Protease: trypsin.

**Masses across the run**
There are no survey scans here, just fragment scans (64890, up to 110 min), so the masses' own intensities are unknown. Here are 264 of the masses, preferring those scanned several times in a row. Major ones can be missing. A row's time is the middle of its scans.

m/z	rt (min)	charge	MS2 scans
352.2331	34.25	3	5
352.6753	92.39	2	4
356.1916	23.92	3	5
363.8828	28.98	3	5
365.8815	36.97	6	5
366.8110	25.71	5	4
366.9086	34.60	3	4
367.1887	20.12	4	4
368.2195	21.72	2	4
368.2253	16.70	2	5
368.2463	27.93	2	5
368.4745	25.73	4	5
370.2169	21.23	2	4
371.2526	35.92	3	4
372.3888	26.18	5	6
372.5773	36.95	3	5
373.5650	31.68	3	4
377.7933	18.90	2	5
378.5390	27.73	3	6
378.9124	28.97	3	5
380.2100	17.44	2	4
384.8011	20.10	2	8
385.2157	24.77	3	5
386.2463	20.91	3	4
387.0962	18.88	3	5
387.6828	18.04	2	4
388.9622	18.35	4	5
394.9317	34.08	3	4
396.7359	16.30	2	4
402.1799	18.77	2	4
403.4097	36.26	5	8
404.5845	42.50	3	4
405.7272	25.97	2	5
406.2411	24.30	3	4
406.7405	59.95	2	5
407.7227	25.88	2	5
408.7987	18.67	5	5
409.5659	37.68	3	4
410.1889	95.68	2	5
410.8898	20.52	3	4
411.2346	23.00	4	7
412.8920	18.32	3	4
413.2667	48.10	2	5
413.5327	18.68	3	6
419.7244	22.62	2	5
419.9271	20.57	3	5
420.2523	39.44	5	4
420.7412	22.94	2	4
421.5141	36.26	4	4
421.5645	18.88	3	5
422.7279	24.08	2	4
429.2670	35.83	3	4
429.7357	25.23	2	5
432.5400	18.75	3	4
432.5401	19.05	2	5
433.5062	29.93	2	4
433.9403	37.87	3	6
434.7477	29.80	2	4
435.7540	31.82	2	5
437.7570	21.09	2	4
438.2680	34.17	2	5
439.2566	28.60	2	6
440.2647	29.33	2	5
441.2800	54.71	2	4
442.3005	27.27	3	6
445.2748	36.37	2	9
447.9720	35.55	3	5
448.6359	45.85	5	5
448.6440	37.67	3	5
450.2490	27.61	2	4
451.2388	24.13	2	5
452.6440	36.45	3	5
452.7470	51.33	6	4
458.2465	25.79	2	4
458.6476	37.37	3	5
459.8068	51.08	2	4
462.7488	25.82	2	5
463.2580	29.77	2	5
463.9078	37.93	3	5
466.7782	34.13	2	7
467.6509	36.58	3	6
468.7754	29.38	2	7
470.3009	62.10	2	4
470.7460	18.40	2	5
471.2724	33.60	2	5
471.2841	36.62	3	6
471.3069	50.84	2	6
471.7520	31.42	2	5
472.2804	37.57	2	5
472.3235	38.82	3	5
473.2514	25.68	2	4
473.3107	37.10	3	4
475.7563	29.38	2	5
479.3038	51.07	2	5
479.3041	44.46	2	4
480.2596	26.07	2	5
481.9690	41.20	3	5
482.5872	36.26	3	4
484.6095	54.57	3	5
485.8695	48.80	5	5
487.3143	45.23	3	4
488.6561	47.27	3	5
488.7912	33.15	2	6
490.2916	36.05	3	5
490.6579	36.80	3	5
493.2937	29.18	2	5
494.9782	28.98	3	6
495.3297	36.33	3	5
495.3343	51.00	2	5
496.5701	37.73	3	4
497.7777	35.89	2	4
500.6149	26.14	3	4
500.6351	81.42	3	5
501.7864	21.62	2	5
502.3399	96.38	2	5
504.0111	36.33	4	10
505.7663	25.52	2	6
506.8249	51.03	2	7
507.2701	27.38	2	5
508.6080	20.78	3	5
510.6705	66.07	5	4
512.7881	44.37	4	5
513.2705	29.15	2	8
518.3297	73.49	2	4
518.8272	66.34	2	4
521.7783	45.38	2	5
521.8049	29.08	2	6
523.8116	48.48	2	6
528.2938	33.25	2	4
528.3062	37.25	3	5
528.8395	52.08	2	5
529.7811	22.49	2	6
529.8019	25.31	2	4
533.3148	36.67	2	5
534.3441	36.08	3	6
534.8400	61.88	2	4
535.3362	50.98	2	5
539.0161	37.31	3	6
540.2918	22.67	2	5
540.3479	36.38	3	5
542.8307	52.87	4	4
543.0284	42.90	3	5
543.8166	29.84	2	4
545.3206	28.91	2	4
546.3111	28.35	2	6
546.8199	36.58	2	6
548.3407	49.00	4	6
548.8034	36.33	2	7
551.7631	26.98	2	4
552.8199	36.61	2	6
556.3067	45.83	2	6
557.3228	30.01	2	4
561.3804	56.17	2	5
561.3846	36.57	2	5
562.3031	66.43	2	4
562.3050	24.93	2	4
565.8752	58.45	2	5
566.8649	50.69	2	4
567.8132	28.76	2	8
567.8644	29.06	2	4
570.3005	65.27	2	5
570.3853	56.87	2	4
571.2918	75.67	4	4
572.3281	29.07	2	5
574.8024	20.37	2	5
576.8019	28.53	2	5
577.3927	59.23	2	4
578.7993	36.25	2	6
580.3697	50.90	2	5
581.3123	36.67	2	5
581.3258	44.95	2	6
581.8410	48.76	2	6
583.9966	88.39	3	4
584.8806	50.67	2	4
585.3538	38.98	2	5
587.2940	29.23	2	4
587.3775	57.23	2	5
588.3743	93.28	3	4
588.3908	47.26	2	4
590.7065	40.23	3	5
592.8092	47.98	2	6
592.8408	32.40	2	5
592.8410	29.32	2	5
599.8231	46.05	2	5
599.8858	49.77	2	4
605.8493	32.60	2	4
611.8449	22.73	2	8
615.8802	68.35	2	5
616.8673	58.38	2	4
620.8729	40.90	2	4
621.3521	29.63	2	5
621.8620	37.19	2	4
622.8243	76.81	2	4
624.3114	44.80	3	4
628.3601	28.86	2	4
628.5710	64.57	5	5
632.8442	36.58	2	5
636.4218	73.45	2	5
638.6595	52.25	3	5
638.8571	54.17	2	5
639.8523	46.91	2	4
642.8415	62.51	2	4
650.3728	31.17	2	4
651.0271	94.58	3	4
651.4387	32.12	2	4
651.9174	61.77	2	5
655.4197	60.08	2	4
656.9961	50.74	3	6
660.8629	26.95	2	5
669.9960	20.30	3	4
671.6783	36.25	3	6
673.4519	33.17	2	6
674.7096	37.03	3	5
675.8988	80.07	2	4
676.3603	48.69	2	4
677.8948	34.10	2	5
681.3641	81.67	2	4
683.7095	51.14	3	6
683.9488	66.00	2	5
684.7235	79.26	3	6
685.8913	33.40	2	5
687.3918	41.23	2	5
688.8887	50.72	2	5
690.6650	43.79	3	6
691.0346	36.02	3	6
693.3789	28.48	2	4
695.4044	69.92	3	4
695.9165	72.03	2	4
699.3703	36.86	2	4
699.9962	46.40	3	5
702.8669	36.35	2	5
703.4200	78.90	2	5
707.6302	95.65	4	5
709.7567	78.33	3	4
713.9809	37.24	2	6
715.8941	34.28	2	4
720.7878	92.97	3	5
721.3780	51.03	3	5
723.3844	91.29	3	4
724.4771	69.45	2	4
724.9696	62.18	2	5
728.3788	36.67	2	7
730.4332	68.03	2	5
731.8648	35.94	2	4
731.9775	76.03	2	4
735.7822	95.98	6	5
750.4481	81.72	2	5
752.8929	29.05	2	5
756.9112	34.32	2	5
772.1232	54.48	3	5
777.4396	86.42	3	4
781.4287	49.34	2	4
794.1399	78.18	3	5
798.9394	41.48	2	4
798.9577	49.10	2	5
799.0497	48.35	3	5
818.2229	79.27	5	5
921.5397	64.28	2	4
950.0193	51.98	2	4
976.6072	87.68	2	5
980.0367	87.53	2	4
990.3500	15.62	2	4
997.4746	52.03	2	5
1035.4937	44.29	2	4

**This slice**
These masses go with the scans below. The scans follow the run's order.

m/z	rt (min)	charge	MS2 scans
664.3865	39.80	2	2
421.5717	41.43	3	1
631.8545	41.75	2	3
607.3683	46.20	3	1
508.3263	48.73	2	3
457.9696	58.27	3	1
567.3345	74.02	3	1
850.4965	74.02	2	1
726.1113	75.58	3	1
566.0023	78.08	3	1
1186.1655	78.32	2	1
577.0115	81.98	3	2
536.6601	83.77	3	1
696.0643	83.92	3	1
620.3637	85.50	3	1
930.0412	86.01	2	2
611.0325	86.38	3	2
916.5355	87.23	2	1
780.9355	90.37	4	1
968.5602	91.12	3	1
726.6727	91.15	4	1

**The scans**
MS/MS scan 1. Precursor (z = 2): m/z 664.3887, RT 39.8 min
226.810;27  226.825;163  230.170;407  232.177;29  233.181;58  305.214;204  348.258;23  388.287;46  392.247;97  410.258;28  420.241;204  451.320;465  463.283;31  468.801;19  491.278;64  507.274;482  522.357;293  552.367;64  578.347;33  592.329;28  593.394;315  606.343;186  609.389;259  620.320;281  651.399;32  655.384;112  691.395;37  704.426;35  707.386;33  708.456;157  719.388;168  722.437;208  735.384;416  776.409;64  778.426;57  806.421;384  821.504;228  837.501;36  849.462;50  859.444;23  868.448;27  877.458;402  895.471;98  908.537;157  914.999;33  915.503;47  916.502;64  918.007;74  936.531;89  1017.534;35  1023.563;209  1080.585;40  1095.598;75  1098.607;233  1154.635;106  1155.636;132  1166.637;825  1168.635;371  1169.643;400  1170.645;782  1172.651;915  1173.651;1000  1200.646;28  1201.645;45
Ions assigned: 451.320 (y1 +K(tmtpro)), 552.367 (y2 +T), 609.389 (y3 +G), 708.456 (y4 +V), 837.501 (y5 +E), 908.537 (y6 +A), 420.241 (b1 +(tmtpro)-D), 491.278 (b2 +A), 620.320 (b3 +E), 719.388 (b4 +V), 776.409 (b5 +G), 877.458 (b6 +T), 859.444 (b6-H2O), 392.247 (a1), 463.283 (a2), 592.329 (a3), 691.395 (a4), 849.462 (a6), 655.384 (parent-H2O++), 305.214 (whole tag)
Proposed sequence: (tmtpro)-DAEVGTK(tmtpro) (99%)

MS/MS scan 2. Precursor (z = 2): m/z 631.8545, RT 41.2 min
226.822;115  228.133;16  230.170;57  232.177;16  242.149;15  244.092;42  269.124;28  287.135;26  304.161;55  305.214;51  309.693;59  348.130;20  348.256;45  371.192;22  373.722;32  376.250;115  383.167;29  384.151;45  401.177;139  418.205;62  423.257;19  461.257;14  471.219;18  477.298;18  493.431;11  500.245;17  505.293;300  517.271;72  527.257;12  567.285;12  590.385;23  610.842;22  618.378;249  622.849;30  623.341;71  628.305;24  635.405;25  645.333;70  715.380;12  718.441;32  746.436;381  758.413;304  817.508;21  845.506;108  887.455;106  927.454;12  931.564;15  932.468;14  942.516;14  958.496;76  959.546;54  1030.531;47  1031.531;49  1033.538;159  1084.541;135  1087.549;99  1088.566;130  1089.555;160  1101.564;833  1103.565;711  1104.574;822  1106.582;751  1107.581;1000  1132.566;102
Ions assigned: 304.161 (y2 +ER), 418.205 (y3 +N), 517.271 (y4 +V), 645.333 (y5 +Q), 758.413 (y6 +I), 887.455 (y7 +E), 376.250 (b1 +(tmtpro)-A), 505.293 (b2 +E), 618.378 (b3 +I), 746.436 (b4 +Q), 845.506 (b5 +V), 959.546 (b6 +N), 287.135 (y2-NH3), 401.177 (y3-NH3), 500.245 (y4-NH3), 628.305 (y5-NH3), 942.516 (b6-NH3), 348.256 (a1), 477.298 (a2), 590.385 (a3), 718.441 (a4), 817.508 (a5), 622.849 (parent-H2O++), 623.341 (parent-NH3++), 371.192 (int EIQ), 471.219 (int QVNE), 305.214 (whole tag)
Proposed sequence: (tmtpro)-AEIQVNER (99%)

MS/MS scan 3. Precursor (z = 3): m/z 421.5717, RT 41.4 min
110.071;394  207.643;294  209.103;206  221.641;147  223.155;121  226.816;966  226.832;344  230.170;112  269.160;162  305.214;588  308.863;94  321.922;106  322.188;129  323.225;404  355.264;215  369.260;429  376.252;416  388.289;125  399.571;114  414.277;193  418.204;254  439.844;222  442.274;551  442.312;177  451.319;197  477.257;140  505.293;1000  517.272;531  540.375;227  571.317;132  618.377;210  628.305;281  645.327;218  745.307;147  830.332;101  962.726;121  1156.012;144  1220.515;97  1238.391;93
Same neutral mass as scan 2, in a different charge state and at about the same time. Shared peaks include scan 2's b1, b2, b3, y3, y4 and y5.
Ions assigned: 418.204 (y3 +NER), 517.272 (y4 +V), 645.327 (y5 +Q), 376.252 (b1 +(tmtpro)-A), 505.293 (b2 +E), 618.377 (b3 +I), 628.305 (y5-NH3), 305.214 (whole tag)
Proposed sequence: (tmtpro)-AEIQVNER (99%)

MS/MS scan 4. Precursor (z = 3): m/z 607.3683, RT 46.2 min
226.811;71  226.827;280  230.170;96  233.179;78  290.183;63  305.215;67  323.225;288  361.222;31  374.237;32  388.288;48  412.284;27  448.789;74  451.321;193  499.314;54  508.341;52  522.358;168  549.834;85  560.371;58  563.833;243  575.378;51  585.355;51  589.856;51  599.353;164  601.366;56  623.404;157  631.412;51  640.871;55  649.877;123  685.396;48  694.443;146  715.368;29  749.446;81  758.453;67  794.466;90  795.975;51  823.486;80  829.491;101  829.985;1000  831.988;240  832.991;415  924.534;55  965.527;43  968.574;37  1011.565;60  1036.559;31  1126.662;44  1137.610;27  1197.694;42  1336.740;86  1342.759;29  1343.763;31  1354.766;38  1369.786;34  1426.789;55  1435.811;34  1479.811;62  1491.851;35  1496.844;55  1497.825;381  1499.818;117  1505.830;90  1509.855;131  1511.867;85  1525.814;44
Ions assigned: no ion series assigned
Proposed sequence: no confident match

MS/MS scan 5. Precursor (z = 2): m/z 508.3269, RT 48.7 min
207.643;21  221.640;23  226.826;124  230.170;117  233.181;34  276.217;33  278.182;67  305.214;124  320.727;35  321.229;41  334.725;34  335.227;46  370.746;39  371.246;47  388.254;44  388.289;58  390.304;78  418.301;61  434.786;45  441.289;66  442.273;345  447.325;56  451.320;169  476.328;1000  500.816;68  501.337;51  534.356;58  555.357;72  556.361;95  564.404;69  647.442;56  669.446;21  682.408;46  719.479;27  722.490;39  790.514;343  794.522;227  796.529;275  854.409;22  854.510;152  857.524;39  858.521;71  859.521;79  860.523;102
Ions assigned: no ion series assigned
Proposed sequence: no peptide assigned

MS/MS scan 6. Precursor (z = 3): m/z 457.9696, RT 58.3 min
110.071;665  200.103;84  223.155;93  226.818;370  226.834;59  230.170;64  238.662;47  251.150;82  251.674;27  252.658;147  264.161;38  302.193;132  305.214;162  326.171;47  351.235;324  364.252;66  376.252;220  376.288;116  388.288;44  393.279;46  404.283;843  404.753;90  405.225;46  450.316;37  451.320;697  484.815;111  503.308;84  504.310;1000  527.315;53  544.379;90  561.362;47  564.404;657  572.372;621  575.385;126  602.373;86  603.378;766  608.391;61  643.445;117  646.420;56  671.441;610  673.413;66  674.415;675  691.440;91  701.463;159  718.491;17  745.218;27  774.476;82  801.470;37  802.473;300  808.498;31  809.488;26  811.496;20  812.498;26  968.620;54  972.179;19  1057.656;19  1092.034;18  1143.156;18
Ions assigned: 451.320 (y1 +K(tmtpro)), 564.404 (y2 +L), 701.463 (y3 +H), 351.235 (y3++), 968.620 (y6 +PAV), 484.815 (y6++), 404.283 (b1 +(tmtpro)-V), 572.372 (b3 +PA), 671.441 (b4 +V), 808.498 (b5 +H), 404.753 (b5++), 376.288 (a1), 544.379 (a3), 643.445 (a4), 223.155 (int HL-CO), 251.150 (int HL), 405.225 (int PAVH), 110.071 (Imm-H), 305.214 (whole tag)
Proposed sequence: (tmtpro)-VPAVHLK(tmtpro) (95%)

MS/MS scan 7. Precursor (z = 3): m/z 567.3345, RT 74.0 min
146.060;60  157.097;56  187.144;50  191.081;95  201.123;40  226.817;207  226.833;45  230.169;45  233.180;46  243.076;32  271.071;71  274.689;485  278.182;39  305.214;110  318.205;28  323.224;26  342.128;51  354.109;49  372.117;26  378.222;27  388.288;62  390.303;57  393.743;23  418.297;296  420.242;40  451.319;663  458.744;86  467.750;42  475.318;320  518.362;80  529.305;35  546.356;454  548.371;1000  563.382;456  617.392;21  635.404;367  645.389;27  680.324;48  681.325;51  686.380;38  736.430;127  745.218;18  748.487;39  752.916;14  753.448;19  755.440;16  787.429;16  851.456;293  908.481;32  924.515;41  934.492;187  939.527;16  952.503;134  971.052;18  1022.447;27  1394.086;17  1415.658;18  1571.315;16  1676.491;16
Ions assigned: 451.319 (y1 +K(tmtpro)), 548.371 (y2 +P), 274.689 (y2++), 635.404 (y3 +S), 318.205 (y3++), 748.487 (y4 +L), 418.297 (b1 +(tmtpro)-L), 475.318 (b2 +G), 546.356 (b3 +A), 736.430 (b4 +W(kyn)), 851.456 (b5 +D), 952.503 (b6 +T), 617.392 (y3-H2O), 934.492 (b6-H2O), 390.303 (a1), 518.362 (a3), 201.123 (int LS), 305.214 (whole tag)
Proposed sequence: (tmtpro)-LGAW(kyn)DTLSPK(tmtpro) (90%)

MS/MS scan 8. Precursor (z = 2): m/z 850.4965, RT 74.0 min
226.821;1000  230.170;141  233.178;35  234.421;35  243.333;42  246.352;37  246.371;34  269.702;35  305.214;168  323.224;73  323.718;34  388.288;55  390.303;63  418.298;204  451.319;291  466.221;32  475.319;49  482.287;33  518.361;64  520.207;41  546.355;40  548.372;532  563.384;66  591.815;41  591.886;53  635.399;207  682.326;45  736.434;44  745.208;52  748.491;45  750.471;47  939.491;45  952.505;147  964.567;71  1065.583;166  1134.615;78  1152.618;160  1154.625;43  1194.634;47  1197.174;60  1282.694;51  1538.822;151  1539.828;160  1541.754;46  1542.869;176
The same neutral mass as scan 7, at another charge and at about the same time. The peaks in common include that scan's b2, b3, b4, b6, y1, y2, y3 and y4.
Ions assigned: 451.319 (y1 +K(tmtpro)), 548.372 (y2 +P), 635.399 (y3 +S), 748.491 (y4 +L), 964.567 (y6 +DT), 1154.625 (y7 +W(kyn)), 1282.694 (y9 +GA), 418.298 (b1 +(tmtpro)-L), 475.319 (b2 +G), 546.355 (b3 +A), 736.434 (b4 +W(kyn)), 952.505 (b6 +DT), 1065.583 (b7 +L), 1152.618 (b8 +S), 1134.615 (b8-H2O), 390.303 (a1), 518.361 (a3), 305.214 (whole tag)
Proposed sequence: (tmtpro)-LGAW(kyn)DTLSPK(tmtpro) (90%)

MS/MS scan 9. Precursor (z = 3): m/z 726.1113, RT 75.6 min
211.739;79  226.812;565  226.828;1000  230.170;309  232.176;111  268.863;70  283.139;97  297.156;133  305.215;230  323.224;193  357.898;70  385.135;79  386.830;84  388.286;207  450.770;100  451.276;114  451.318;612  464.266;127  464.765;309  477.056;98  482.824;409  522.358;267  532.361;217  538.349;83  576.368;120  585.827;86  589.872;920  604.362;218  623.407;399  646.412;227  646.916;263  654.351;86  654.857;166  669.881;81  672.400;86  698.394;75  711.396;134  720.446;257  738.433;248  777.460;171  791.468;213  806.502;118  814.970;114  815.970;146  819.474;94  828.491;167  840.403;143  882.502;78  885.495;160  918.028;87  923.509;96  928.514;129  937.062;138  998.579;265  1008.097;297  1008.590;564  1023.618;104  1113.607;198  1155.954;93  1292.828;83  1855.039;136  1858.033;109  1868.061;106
Ions assigned: 451.318 (y1 +K(tmtpro)), 522.358 (y2 +A), 623.407 (y3 +T), 738.433 (y4 +D), 885.495 (y5 +F), 998.579 (y6 +L), 1113.607 (y7 +D), 482.824 (b3++ +(tmtpro)-QK(tmtpro)V), 532.361 (b4++ +V), 589.872 (b5++ +D), 646.412 (b6++ +L), 777.460 (b8++ +FD), 819.474 (b9-NH3++), 305.215 (whole tag), 646.916 (b6++ isotope)
Proposed sequence: (tmtpro)-QK(tmtpro)VVDLFDTAK(tmtpro) (99%)

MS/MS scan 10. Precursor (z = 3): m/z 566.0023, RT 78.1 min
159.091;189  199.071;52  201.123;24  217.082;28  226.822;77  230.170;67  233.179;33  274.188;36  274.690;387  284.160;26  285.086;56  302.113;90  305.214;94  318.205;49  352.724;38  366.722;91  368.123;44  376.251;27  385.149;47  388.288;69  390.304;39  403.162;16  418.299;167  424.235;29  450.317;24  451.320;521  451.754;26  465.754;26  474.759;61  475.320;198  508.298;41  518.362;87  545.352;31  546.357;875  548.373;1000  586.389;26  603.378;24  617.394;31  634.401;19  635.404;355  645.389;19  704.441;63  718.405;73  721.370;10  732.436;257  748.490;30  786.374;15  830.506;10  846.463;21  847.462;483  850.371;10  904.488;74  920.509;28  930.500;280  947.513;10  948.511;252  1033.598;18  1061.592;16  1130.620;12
Against scan 8, this peptide measures about 3.99 Da lighter. Recurring here: scan 8's b1, b2, b3, y1, y2, y3 and y4. Moved by the same mass: scan 8's b4 to 732.436, b6 to 948.511, b7 to 1061.592.
Ions assigned: 451.320 (y1 +K(tmtpro)), 548.373 (y2 +P), 274.690 (y2++), 635.404 (y3 +S), 318.205 (y3++), 748.490 (y4 +L), 418.299 (b1 +(tmtpro)-L), 475.320 (b2 +G), 546.357 (b3 +A), 732.436 (b4 +W), 847.462 (b5 +D), 948.511 (b6 +T), 1061.592 (b7 +L), 617.394 (y3-H2O), 930.500 (b6-H2O), 1130.620 (b8-H2O), 390.304 (a1), 518.362 (a3), 704.441 (a4), 1033.598 (a7), 199.071 (int DT-H2O), 201.123 (int LS), 217.082 (int DT), 302.113 (int WD), 385.149 (int WDT-H2O), 403.162 (int WDT), 159.091 (Imm-W), 305.214 (whole tag)
Proposed sequence: (tmtpro)-LGAWDTLSPK(tmtpro) (99%)

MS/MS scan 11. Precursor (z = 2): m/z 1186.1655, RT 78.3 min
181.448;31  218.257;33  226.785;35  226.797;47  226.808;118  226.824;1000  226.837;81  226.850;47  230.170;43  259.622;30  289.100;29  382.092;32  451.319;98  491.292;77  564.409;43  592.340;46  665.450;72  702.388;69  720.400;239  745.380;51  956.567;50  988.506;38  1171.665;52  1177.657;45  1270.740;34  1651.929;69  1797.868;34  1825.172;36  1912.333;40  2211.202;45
Ions assigned: 451.319 (y1 +K(tmtpro)), 564.409 (y2 +L), 665.450 (y3 +T), 956.567 (y6 +GAY), 1171.665 (y8 +TN), 1270.740 (y9 +V), 1651.929 (y13), 491.292 (b1 +(tmtpro)-W), 592.340 (b2 +T), 720.400 (b3 +Q), 988.506 (b6 +PGN), 702.388 (b3-H2O), 1177.657 (parent-NH3++)
Proposed sequence: (tmtpro)-WTQPGNIVTNGAYTLK(tmtpro) (99%)

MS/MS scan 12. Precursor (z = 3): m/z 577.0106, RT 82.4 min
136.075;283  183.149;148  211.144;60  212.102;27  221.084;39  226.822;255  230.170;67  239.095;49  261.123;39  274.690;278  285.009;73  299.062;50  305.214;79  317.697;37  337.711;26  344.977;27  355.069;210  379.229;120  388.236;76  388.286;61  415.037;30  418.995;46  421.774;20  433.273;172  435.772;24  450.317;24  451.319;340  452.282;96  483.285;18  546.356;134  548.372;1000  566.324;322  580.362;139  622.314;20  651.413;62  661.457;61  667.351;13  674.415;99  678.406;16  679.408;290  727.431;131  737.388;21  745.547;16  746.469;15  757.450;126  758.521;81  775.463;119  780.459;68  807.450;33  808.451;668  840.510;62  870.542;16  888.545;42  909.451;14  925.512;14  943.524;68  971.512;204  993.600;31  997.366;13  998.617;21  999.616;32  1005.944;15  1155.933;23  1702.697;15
Ions assigned: 451.319 (y1 +K(tmtpro)), 548.372 (y2 +P), 274.690 (y2++), 661.457 (y3 +L), 452.282 (b1 +(tmtpro)-F), 566.324 (b2 +N), 679.408 (b3 +L), 808.451 (b4 +E), 971.512 (b5 +Y), 651.413 (a3), 780.459 (a4), 943.524 (a5), 183.149 (int PL-CO), 211.144 (int PL), 261.123 (int YP), 136.075 (Imm-Y), 305.214 (whole tag)
Proposed sequence: (tmtpro)-FNLEYPLPK(tmtpro) (99%)

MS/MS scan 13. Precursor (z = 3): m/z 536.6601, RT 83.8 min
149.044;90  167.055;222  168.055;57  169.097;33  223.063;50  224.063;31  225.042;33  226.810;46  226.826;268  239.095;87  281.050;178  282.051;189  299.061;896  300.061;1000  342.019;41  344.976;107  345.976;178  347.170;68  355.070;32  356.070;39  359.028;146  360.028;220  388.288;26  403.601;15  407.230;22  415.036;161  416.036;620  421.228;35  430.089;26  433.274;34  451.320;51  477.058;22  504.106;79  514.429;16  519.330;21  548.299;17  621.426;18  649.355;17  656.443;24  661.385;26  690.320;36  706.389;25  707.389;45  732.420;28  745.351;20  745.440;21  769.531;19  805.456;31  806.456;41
Ions assigned: no ion series assigned
Proposed sequence: unknown

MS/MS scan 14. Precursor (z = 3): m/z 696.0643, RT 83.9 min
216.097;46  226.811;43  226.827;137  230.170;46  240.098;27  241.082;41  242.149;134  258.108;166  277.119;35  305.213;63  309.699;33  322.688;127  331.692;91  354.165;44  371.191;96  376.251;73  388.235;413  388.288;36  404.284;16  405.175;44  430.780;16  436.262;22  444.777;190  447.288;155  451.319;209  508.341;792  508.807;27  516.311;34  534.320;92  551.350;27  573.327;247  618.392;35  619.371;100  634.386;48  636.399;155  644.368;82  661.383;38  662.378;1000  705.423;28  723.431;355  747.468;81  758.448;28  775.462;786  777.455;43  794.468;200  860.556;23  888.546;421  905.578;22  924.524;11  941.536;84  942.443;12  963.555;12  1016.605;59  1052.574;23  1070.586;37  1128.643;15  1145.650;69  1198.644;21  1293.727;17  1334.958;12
Ions assigned: 451.319 (y1 +K(tmtpro)), 508.341 (y2 +G), 636.399 (y3 +Q), 723.431 (y4 +S), 794.468 (y5 +A), 941.536 (y6 +F), 1070.586 (y7 +E), 1198.644 (y8 +Q), 376.251 (b1 +(tmtpro)-A), 447.288 (b2 +A), 534.320 (b3 +S), 662.378 (b4 +Q), 775.462 (b5 +I), 888.546 (b6 +L), 1016.605 (b7 +Q), 1145.650 (b8 +E), 618.392 (y3-H2O), 619.371 (y3-NH3), 705.423 (y4-H2O), 1052.574 (y7-H2O), 516.311 (b3-H2O), 644.368 (b4-H2O), 634.386 (a4), 747.468 (a5), 860.556 (a6), 216.097 (int SQ), 240.098 (int QE-H2O), 242.149 (int QI), 258.108 (int QE), 277.119 (int EF), 371.191 (int LQE), 405.175 (int QEF), 305.213 (whole tag)
Proposed sequence: (tmtpro)-AASQILQEFASQGK(tmtpro) (99%)

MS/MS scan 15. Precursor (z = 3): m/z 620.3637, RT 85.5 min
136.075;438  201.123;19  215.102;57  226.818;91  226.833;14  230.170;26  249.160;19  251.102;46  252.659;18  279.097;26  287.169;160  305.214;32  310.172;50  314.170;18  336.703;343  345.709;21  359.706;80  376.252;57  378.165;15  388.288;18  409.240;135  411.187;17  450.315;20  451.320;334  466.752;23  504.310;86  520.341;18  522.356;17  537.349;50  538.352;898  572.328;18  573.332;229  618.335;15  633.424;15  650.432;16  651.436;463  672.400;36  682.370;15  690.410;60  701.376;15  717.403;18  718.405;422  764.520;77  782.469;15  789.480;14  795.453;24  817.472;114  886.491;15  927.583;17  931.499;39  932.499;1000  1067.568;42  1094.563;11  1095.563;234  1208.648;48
Ions assigned: 451.320 (y1 +K(tmtpro)), 538.352 (y2 +S), 651.436 (y3 +I), 764.520 (y4 +L), 927.583 (y5 +Y), 376.252 (b1 +(tmtpro)-A), 504.310 (b2 +Q), 718.405 (b4 +S(fo)V), 817.472 (b5 +V), 932.499 (b6 +D), 1095.563 (b7 +Y), 1208.648 (b8 +L), 520.341 (y2-H2O), 633.424 (y3-H2O), 701.376 (b4-NH3), 690.410 (a4), 789.480 (a5), 1067.568 (a7), 201.123 (int IS), 215.102 (int S(fo)V), 251.102 (int DY-CO), 279.097 (int DY), 314.170 (int S(fo)VV), 378.165 (int VDY), 136.075 (Imm-Y), 305.214 (whole tag)
Proposed sequence: (tmtpro)-AQS(fo)VVDYLISK(tmtpro) (85%); none of these (15%)

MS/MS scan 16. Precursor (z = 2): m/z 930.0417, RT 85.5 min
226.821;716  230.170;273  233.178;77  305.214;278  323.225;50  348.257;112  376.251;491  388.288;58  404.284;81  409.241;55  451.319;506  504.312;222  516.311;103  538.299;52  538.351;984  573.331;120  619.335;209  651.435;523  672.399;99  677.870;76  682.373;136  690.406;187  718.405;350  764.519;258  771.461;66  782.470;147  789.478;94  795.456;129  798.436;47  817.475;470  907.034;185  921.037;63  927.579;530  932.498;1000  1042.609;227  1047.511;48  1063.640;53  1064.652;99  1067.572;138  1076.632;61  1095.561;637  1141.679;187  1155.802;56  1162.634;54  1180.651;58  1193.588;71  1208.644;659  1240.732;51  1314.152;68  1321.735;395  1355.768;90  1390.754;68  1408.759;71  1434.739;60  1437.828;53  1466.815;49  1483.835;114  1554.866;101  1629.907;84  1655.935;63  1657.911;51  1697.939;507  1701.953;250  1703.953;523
The same neutral mass as scan 15, at another charge and at about the same time. Shared peaks include scan 15's b6, b7, b8, y1, y2, y3, y4 and y5.
Ions assigned: 451.319 (y1 +K(tmtpro)), 538.351 (y2 +S), 651.435 (y3 +I), 764.519 (y4 +L), 927.579 (y5 +Y), 1042.609 (y6 +D), 1141.679 (y7 +V), 1240.732 (y8 +V), 1355.768 (y9 +S(fo)), 1483.835 (y10 +Q), 376.251 (b1 +(tmtpro)-A), 504.312 (b2 +Q), 619.335 (b3 +S(fo)), 718.405 (b4 +V), 817.475 (b5 +V), 932.498 (b6 +D), 1095.561 (b7 +Y), 1208.644 (b8 +L), 1321.735 (b9 +I), 1408.759 (b10 +S), 1466.815 (y10-NH3), 1390.754 (b10-H2O), 348.257 (a1), 690.406 (a4), 789.478 (a5), 1067.572 (a7), 1180.651 (a8), 921.037 (parent-H2O++), 305.214 (whole tag)
Proposed sequence: (tmtpro)-AQS(fo)VVDYLISK(tmtpro) (90%)

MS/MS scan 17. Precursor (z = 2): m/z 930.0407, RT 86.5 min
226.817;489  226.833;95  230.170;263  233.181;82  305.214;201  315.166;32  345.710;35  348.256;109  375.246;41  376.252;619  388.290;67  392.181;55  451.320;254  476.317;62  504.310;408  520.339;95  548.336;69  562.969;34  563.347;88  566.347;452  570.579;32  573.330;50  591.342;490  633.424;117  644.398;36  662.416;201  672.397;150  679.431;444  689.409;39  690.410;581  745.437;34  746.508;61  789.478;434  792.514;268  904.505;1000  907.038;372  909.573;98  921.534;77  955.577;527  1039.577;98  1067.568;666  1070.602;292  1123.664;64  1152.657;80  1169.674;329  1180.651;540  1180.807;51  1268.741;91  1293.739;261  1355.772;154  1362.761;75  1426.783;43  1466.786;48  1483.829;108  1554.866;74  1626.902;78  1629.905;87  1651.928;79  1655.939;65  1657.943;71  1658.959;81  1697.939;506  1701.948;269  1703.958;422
The same precursor as scan 16. A modification may sit on another residue here, which would move the fragments between the two sites. Shared peaks include that scan's b1, b2, y1, y9 and y10.
Ions assigned: 451.320 (y1 +K(tmtpro)), 566.347 (y2 +S(fo)), 679.431 (y3 +I), 792.514 (y4 +L), 955.577 (y5 +Y), 1070.602 (y6 +D), 1169.674 (y7 +V), 1268.741 (y8 +V), 1355.772 (y9 +S), 1483.829 (y10 +Q), 376.252 (b1 +(tmtpro)-A), 504.310 (b2 +Q), 591.342 (b3 +S), 690.410 (b4 +V), 789.478 (b5 +V), 904.505 (b6 +D), 1067.568 (b7 +Y), 1180.651 (b8 +L), 1293.739 (b9 +I), 548.336 (y2-H2O), 573.330 (b3-H2O), 672.397 (b4-H2O), 348.256 (a1), 476.317 (a2), 563.347 (a3), 662.416 (a4), 1039.577 (a7), 1152.657 (a8), 921.534 (parent-NH3++), 315.166 (int QSV), 392.181 (int DYL), 305.214 (whole tag)
Proposed sequence: (tmtpro)-AQSVVDYLIS(fo)K(tmtpro) (90%)

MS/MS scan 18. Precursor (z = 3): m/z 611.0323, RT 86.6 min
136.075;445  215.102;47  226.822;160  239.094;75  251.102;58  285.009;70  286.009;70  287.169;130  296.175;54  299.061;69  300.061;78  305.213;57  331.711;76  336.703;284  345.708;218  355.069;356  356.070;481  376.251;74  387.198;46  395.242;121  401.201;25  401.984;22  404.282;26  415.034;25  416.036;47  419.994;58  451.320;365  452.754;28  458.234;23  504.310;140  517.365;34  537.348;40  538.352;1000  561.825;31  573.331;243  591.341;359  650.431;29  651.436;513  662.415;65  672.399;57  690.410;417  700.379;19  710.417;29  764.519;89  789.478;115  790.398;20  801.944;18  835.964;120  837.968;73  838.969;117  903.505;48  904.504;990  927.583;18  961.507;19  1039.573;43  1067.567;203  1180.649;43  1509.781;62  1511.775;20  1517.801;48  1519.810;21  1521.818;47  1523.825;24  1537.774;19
Relative to scan 17, this peptide measures about 27.99 Da lighter. The peaks in common include scan 17's b2, b3, b4, b5, b6, b7, b8 and y1. Shifted by that mass: scan 17's y2 to 538.352, y3 to 651.436, y4 to 764.519, y5 to 927.583.
Ions assigned: 451.320 (y1 +K(tmtpro)), 538.352 (y2 +S), 651.436 (y3 +I), 764.519 (y4 +L), 927.583 (y5 +Y), 376.251 (b1 +(tmtpro)-A), 504.310 (b2 +Q), 591.341 (b3 +S), 690.410 (b4 +V), 789.478 (b5 +V), 904.504 (b6 +D), 1067.567 (b7 +Y), 1180.649 (b8 +L), 573.331 (b3-H2O), 672.399 (b4-H2O), 662.415 (a4), 1039.573 (a7), 215.102 (int VD), 401.201 (int SVVD), 136.075 (Imm-Y), 305.213 (whole tag)
Proposed sequence: (tmtpro)-AQSVVDYLISK(tmtpro) (99%)

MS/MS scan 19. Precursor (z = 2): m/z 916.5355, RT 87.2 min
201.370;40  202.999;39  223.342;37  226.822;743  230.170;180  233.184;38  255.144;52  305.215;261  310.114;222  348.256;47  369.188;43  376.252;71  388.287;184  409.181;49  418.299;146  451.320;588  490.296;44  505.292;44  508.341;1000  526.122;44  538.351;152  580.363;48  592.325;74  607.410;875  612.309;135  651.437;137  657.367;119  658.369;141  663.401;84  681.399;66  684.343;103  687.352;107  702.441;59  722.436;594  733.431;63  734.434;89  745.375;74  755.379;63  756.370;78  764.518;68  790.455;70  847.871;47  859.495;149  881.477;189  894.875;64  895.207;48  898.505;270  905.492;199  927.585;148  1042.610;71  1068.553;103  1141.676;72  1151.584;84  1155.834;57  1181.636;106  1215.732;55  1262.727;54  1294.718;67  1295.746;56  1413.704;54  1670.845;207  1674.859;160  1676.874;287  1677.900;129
Relative to scan 18, the neutral mass is about 0.98 Da heavier. The peaks in common include that scan's b1, y1, y2, y3, y4 and y5. Shifted by that mass: scan 18's b2 to 505.292, b3 to 592.325, b5 to 790.455, b6 to 905.492, b7 to 1068.553.
Ions assigned: 451.320 (y1 +K(tmtpro)), 538.351 (y2 +S), 651.437 (y3 +I), 764.518 (y4 +L), 927.585 (y5 +Y), 1042.610 (y6 +D), 1141.676 (y7 +V), 376.252 (b1 +(tmtpro)-A), 505.292 (b2 +Q(deam)), 592.325 (b3 +S), 790.455 (b5 +VV), 905.492 (b6 +D), 1068.553 (b7 +Y), 1181.636 (b8 +L), 1294.718 (b9 +I), 348.256 (a1), 305.215 (whole tag)
Proposed sequence: (tmtpro)-AQ(deam)SVVDYLISK(tmtpro) (99%)

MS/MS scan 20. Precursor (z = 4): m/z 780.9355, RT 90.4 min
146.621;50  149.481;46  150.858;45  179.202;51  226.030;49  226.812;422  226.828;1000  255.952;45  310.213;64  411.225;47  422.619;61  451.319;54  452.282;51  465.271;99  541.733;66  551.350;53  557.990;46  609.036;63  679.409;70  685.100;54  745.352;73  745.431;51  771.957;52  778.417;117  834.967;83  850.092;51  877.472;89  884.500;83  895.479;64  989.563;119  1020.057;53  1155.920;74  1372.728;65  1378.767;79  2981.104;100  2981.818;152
Ions assigned: 778.417 (y10++), 834.967 (y11++ +I), 884.500 (y12++ +V), 989.563 (y14++ +PL), 452.282 (b1 +(tmtpro)-F), 551.350 (b2 +V), 679.409 (b3 +Q), 895.479 (b5 +ES), 877.472 (b5-H2O)
Proposed sequence: (tmtpro)-FVQESFTPLVITENFTQLK(tmtpro)DR (90%)

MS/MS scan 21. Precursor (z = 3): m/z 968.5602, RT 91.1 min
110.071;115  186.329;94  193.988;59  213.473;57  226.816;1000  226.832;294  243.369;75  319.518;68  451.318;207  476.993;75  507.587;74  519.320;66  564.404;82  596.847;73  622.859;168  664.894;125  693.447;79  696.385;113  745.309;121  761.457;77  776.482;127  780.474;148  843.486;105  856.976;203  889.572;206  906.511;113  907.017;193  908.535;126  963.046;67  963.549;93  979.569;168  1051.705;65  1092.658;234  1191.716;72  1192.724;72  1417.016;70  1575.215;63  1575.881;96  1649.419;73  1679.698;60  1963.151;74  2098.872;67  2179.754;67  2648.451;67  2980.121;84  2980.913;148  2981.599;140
Ions assigned: 451.318 (y1 +K(tmtpro)), 564.404 (y2 +I), 693.447 (y3 +E), 780.474 (y4 +S), 908.535 (y5 +Q), 979.569 (y6 +A), 1092.658 (y7 +L), 1191.716 (y8 +V), 664.894 (y9++ +H), 776.482 (b5), 889.572 (b6 +L), 1575.881 (b13), 856.976 (b14++ +H), 906.511 (b15++ +V), 963.046 (b16++ +L), 110.071 (Imm-H), 907.017 (b15++ isotope), 963.549 (b16++ isotope), 1192.724 (y8 isotope)
Proposed sequence: (tmtpro)-SGLTLLTNSAEAIHVLAQSEIK(tmtpro) (99%)

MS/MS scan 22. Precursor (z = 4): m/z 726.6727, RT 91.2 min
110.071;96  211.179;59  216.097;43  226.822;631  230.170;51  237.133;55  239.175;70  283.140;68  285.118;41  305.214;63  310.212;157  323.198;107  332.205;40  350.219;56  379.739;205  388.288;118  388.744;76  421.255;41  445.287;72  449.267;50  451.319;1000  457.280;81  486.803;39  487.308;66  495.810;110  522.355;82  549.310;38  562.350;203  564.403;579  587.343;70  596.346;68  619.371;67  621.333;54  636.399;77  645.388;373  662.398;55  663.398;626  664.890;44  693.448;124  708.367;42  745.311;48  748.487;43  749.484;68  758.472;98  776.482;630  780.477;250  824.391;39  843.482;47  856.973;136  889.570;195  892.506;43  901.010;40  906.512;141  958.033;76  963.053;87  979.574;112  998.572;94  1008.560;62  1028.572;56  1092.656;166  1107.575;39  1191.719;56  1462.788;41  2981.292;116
The same neutral mass as scan 21, in a different charge state and at about the same time. The peaks in common include scan 21's y1, y2, y3, y4, y6, y7, y8 and y9++.
Ions assigned: 451.319 (y1 +K(tmtpro)), 564.403 (y2 +I), 693.448 (y3 +E), 780.477 (y4 +S), 979.574 (y6 +AQ), 1092.656 (y7 +L), 1191.719 (y8 +V), 664.890 (y9++ +H), 449.267 (b2 +(tmtpro)-SG), 562.350 (b3 +L), 663.398 (b4 +T), 776.482 (b5 +L), 889.570 (b6 +L), 856.973 (b14++), 906.512 (b15++ +V), 963.053 (b16++ +L), 998.572 (b17++ +A), 645.388 (b4-H2O), 758.472 (b5-H2O), 748.487 (a5), 216.097 (int TN), 237.133 (int HV), 350.219 (int IHV), 421.255 (int AIHV), 110.071 (Imm-H), 305.214 (whole tag)
Proposed sequence: (tmtpro)-SGLTLLTNSAEAIHVLAQSEIK(tmtpro) (99%)

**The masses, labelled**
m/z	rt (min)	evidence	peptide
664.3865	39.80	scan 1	(tmtpro)-DAEVGTK(tmtpro)
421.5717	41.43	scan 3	(tmtpro)-AEIQVNER
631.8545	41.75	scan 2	(tmtpro)-AEIQVNER
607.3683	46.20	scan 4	not assigned
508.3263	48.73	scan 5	not assigned
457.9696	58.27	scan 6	(tmtpro)-VPAVHLK(tmtpro)
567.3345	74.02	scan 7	(tmtpro)-LGAW(kyn)DTLSPK(tmtpro)
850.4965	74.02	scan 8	(tmtpro)-LGAW(kyn)DTLSPK(tmtpro)
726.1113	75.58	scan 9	(tmtpro)-QK(tmtpro)VVDLFDTAK(tmtpro)
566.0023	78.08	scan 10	(tmtpro)-LGAWDTLSPK(tmtpro)
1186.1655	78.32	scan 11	(tmtpro)-WTQPGNIVTNGAYTLK(tmtpro)
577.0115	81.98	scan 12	(tmtpro)-FNLEYPLPK(tmtpro)
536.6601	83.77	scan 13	not assigned
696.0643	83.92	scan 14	(tmtpro)-AASQILQEFASQGK(tmtpro)
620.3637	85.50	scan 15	(tmtpro)-AQS(fo)VVDYLISK(tmtpro)
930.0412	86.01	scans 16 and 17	(tmtpro)-AQSVVDYLIS(fo)K(tmtpro)
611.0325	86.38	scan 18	(tmtpro)-AQSVVDYLISK(tmtpro)
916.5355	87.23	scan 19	(tmtpro)-AQ(deam)SVVDYLISK(tmtpro)
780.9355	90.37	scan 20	(tmtpro)-FVQESFTPLVITENFTQLK(tmtpro)DR
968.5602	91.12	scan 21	(tmtpro)-SGLTLLTNSAEAIHVLAQSEIK(tmtpro)
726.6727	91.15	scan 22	(tmtpro)-SGLTLLTNSAEAIHVLAQSEIK(tmtpro)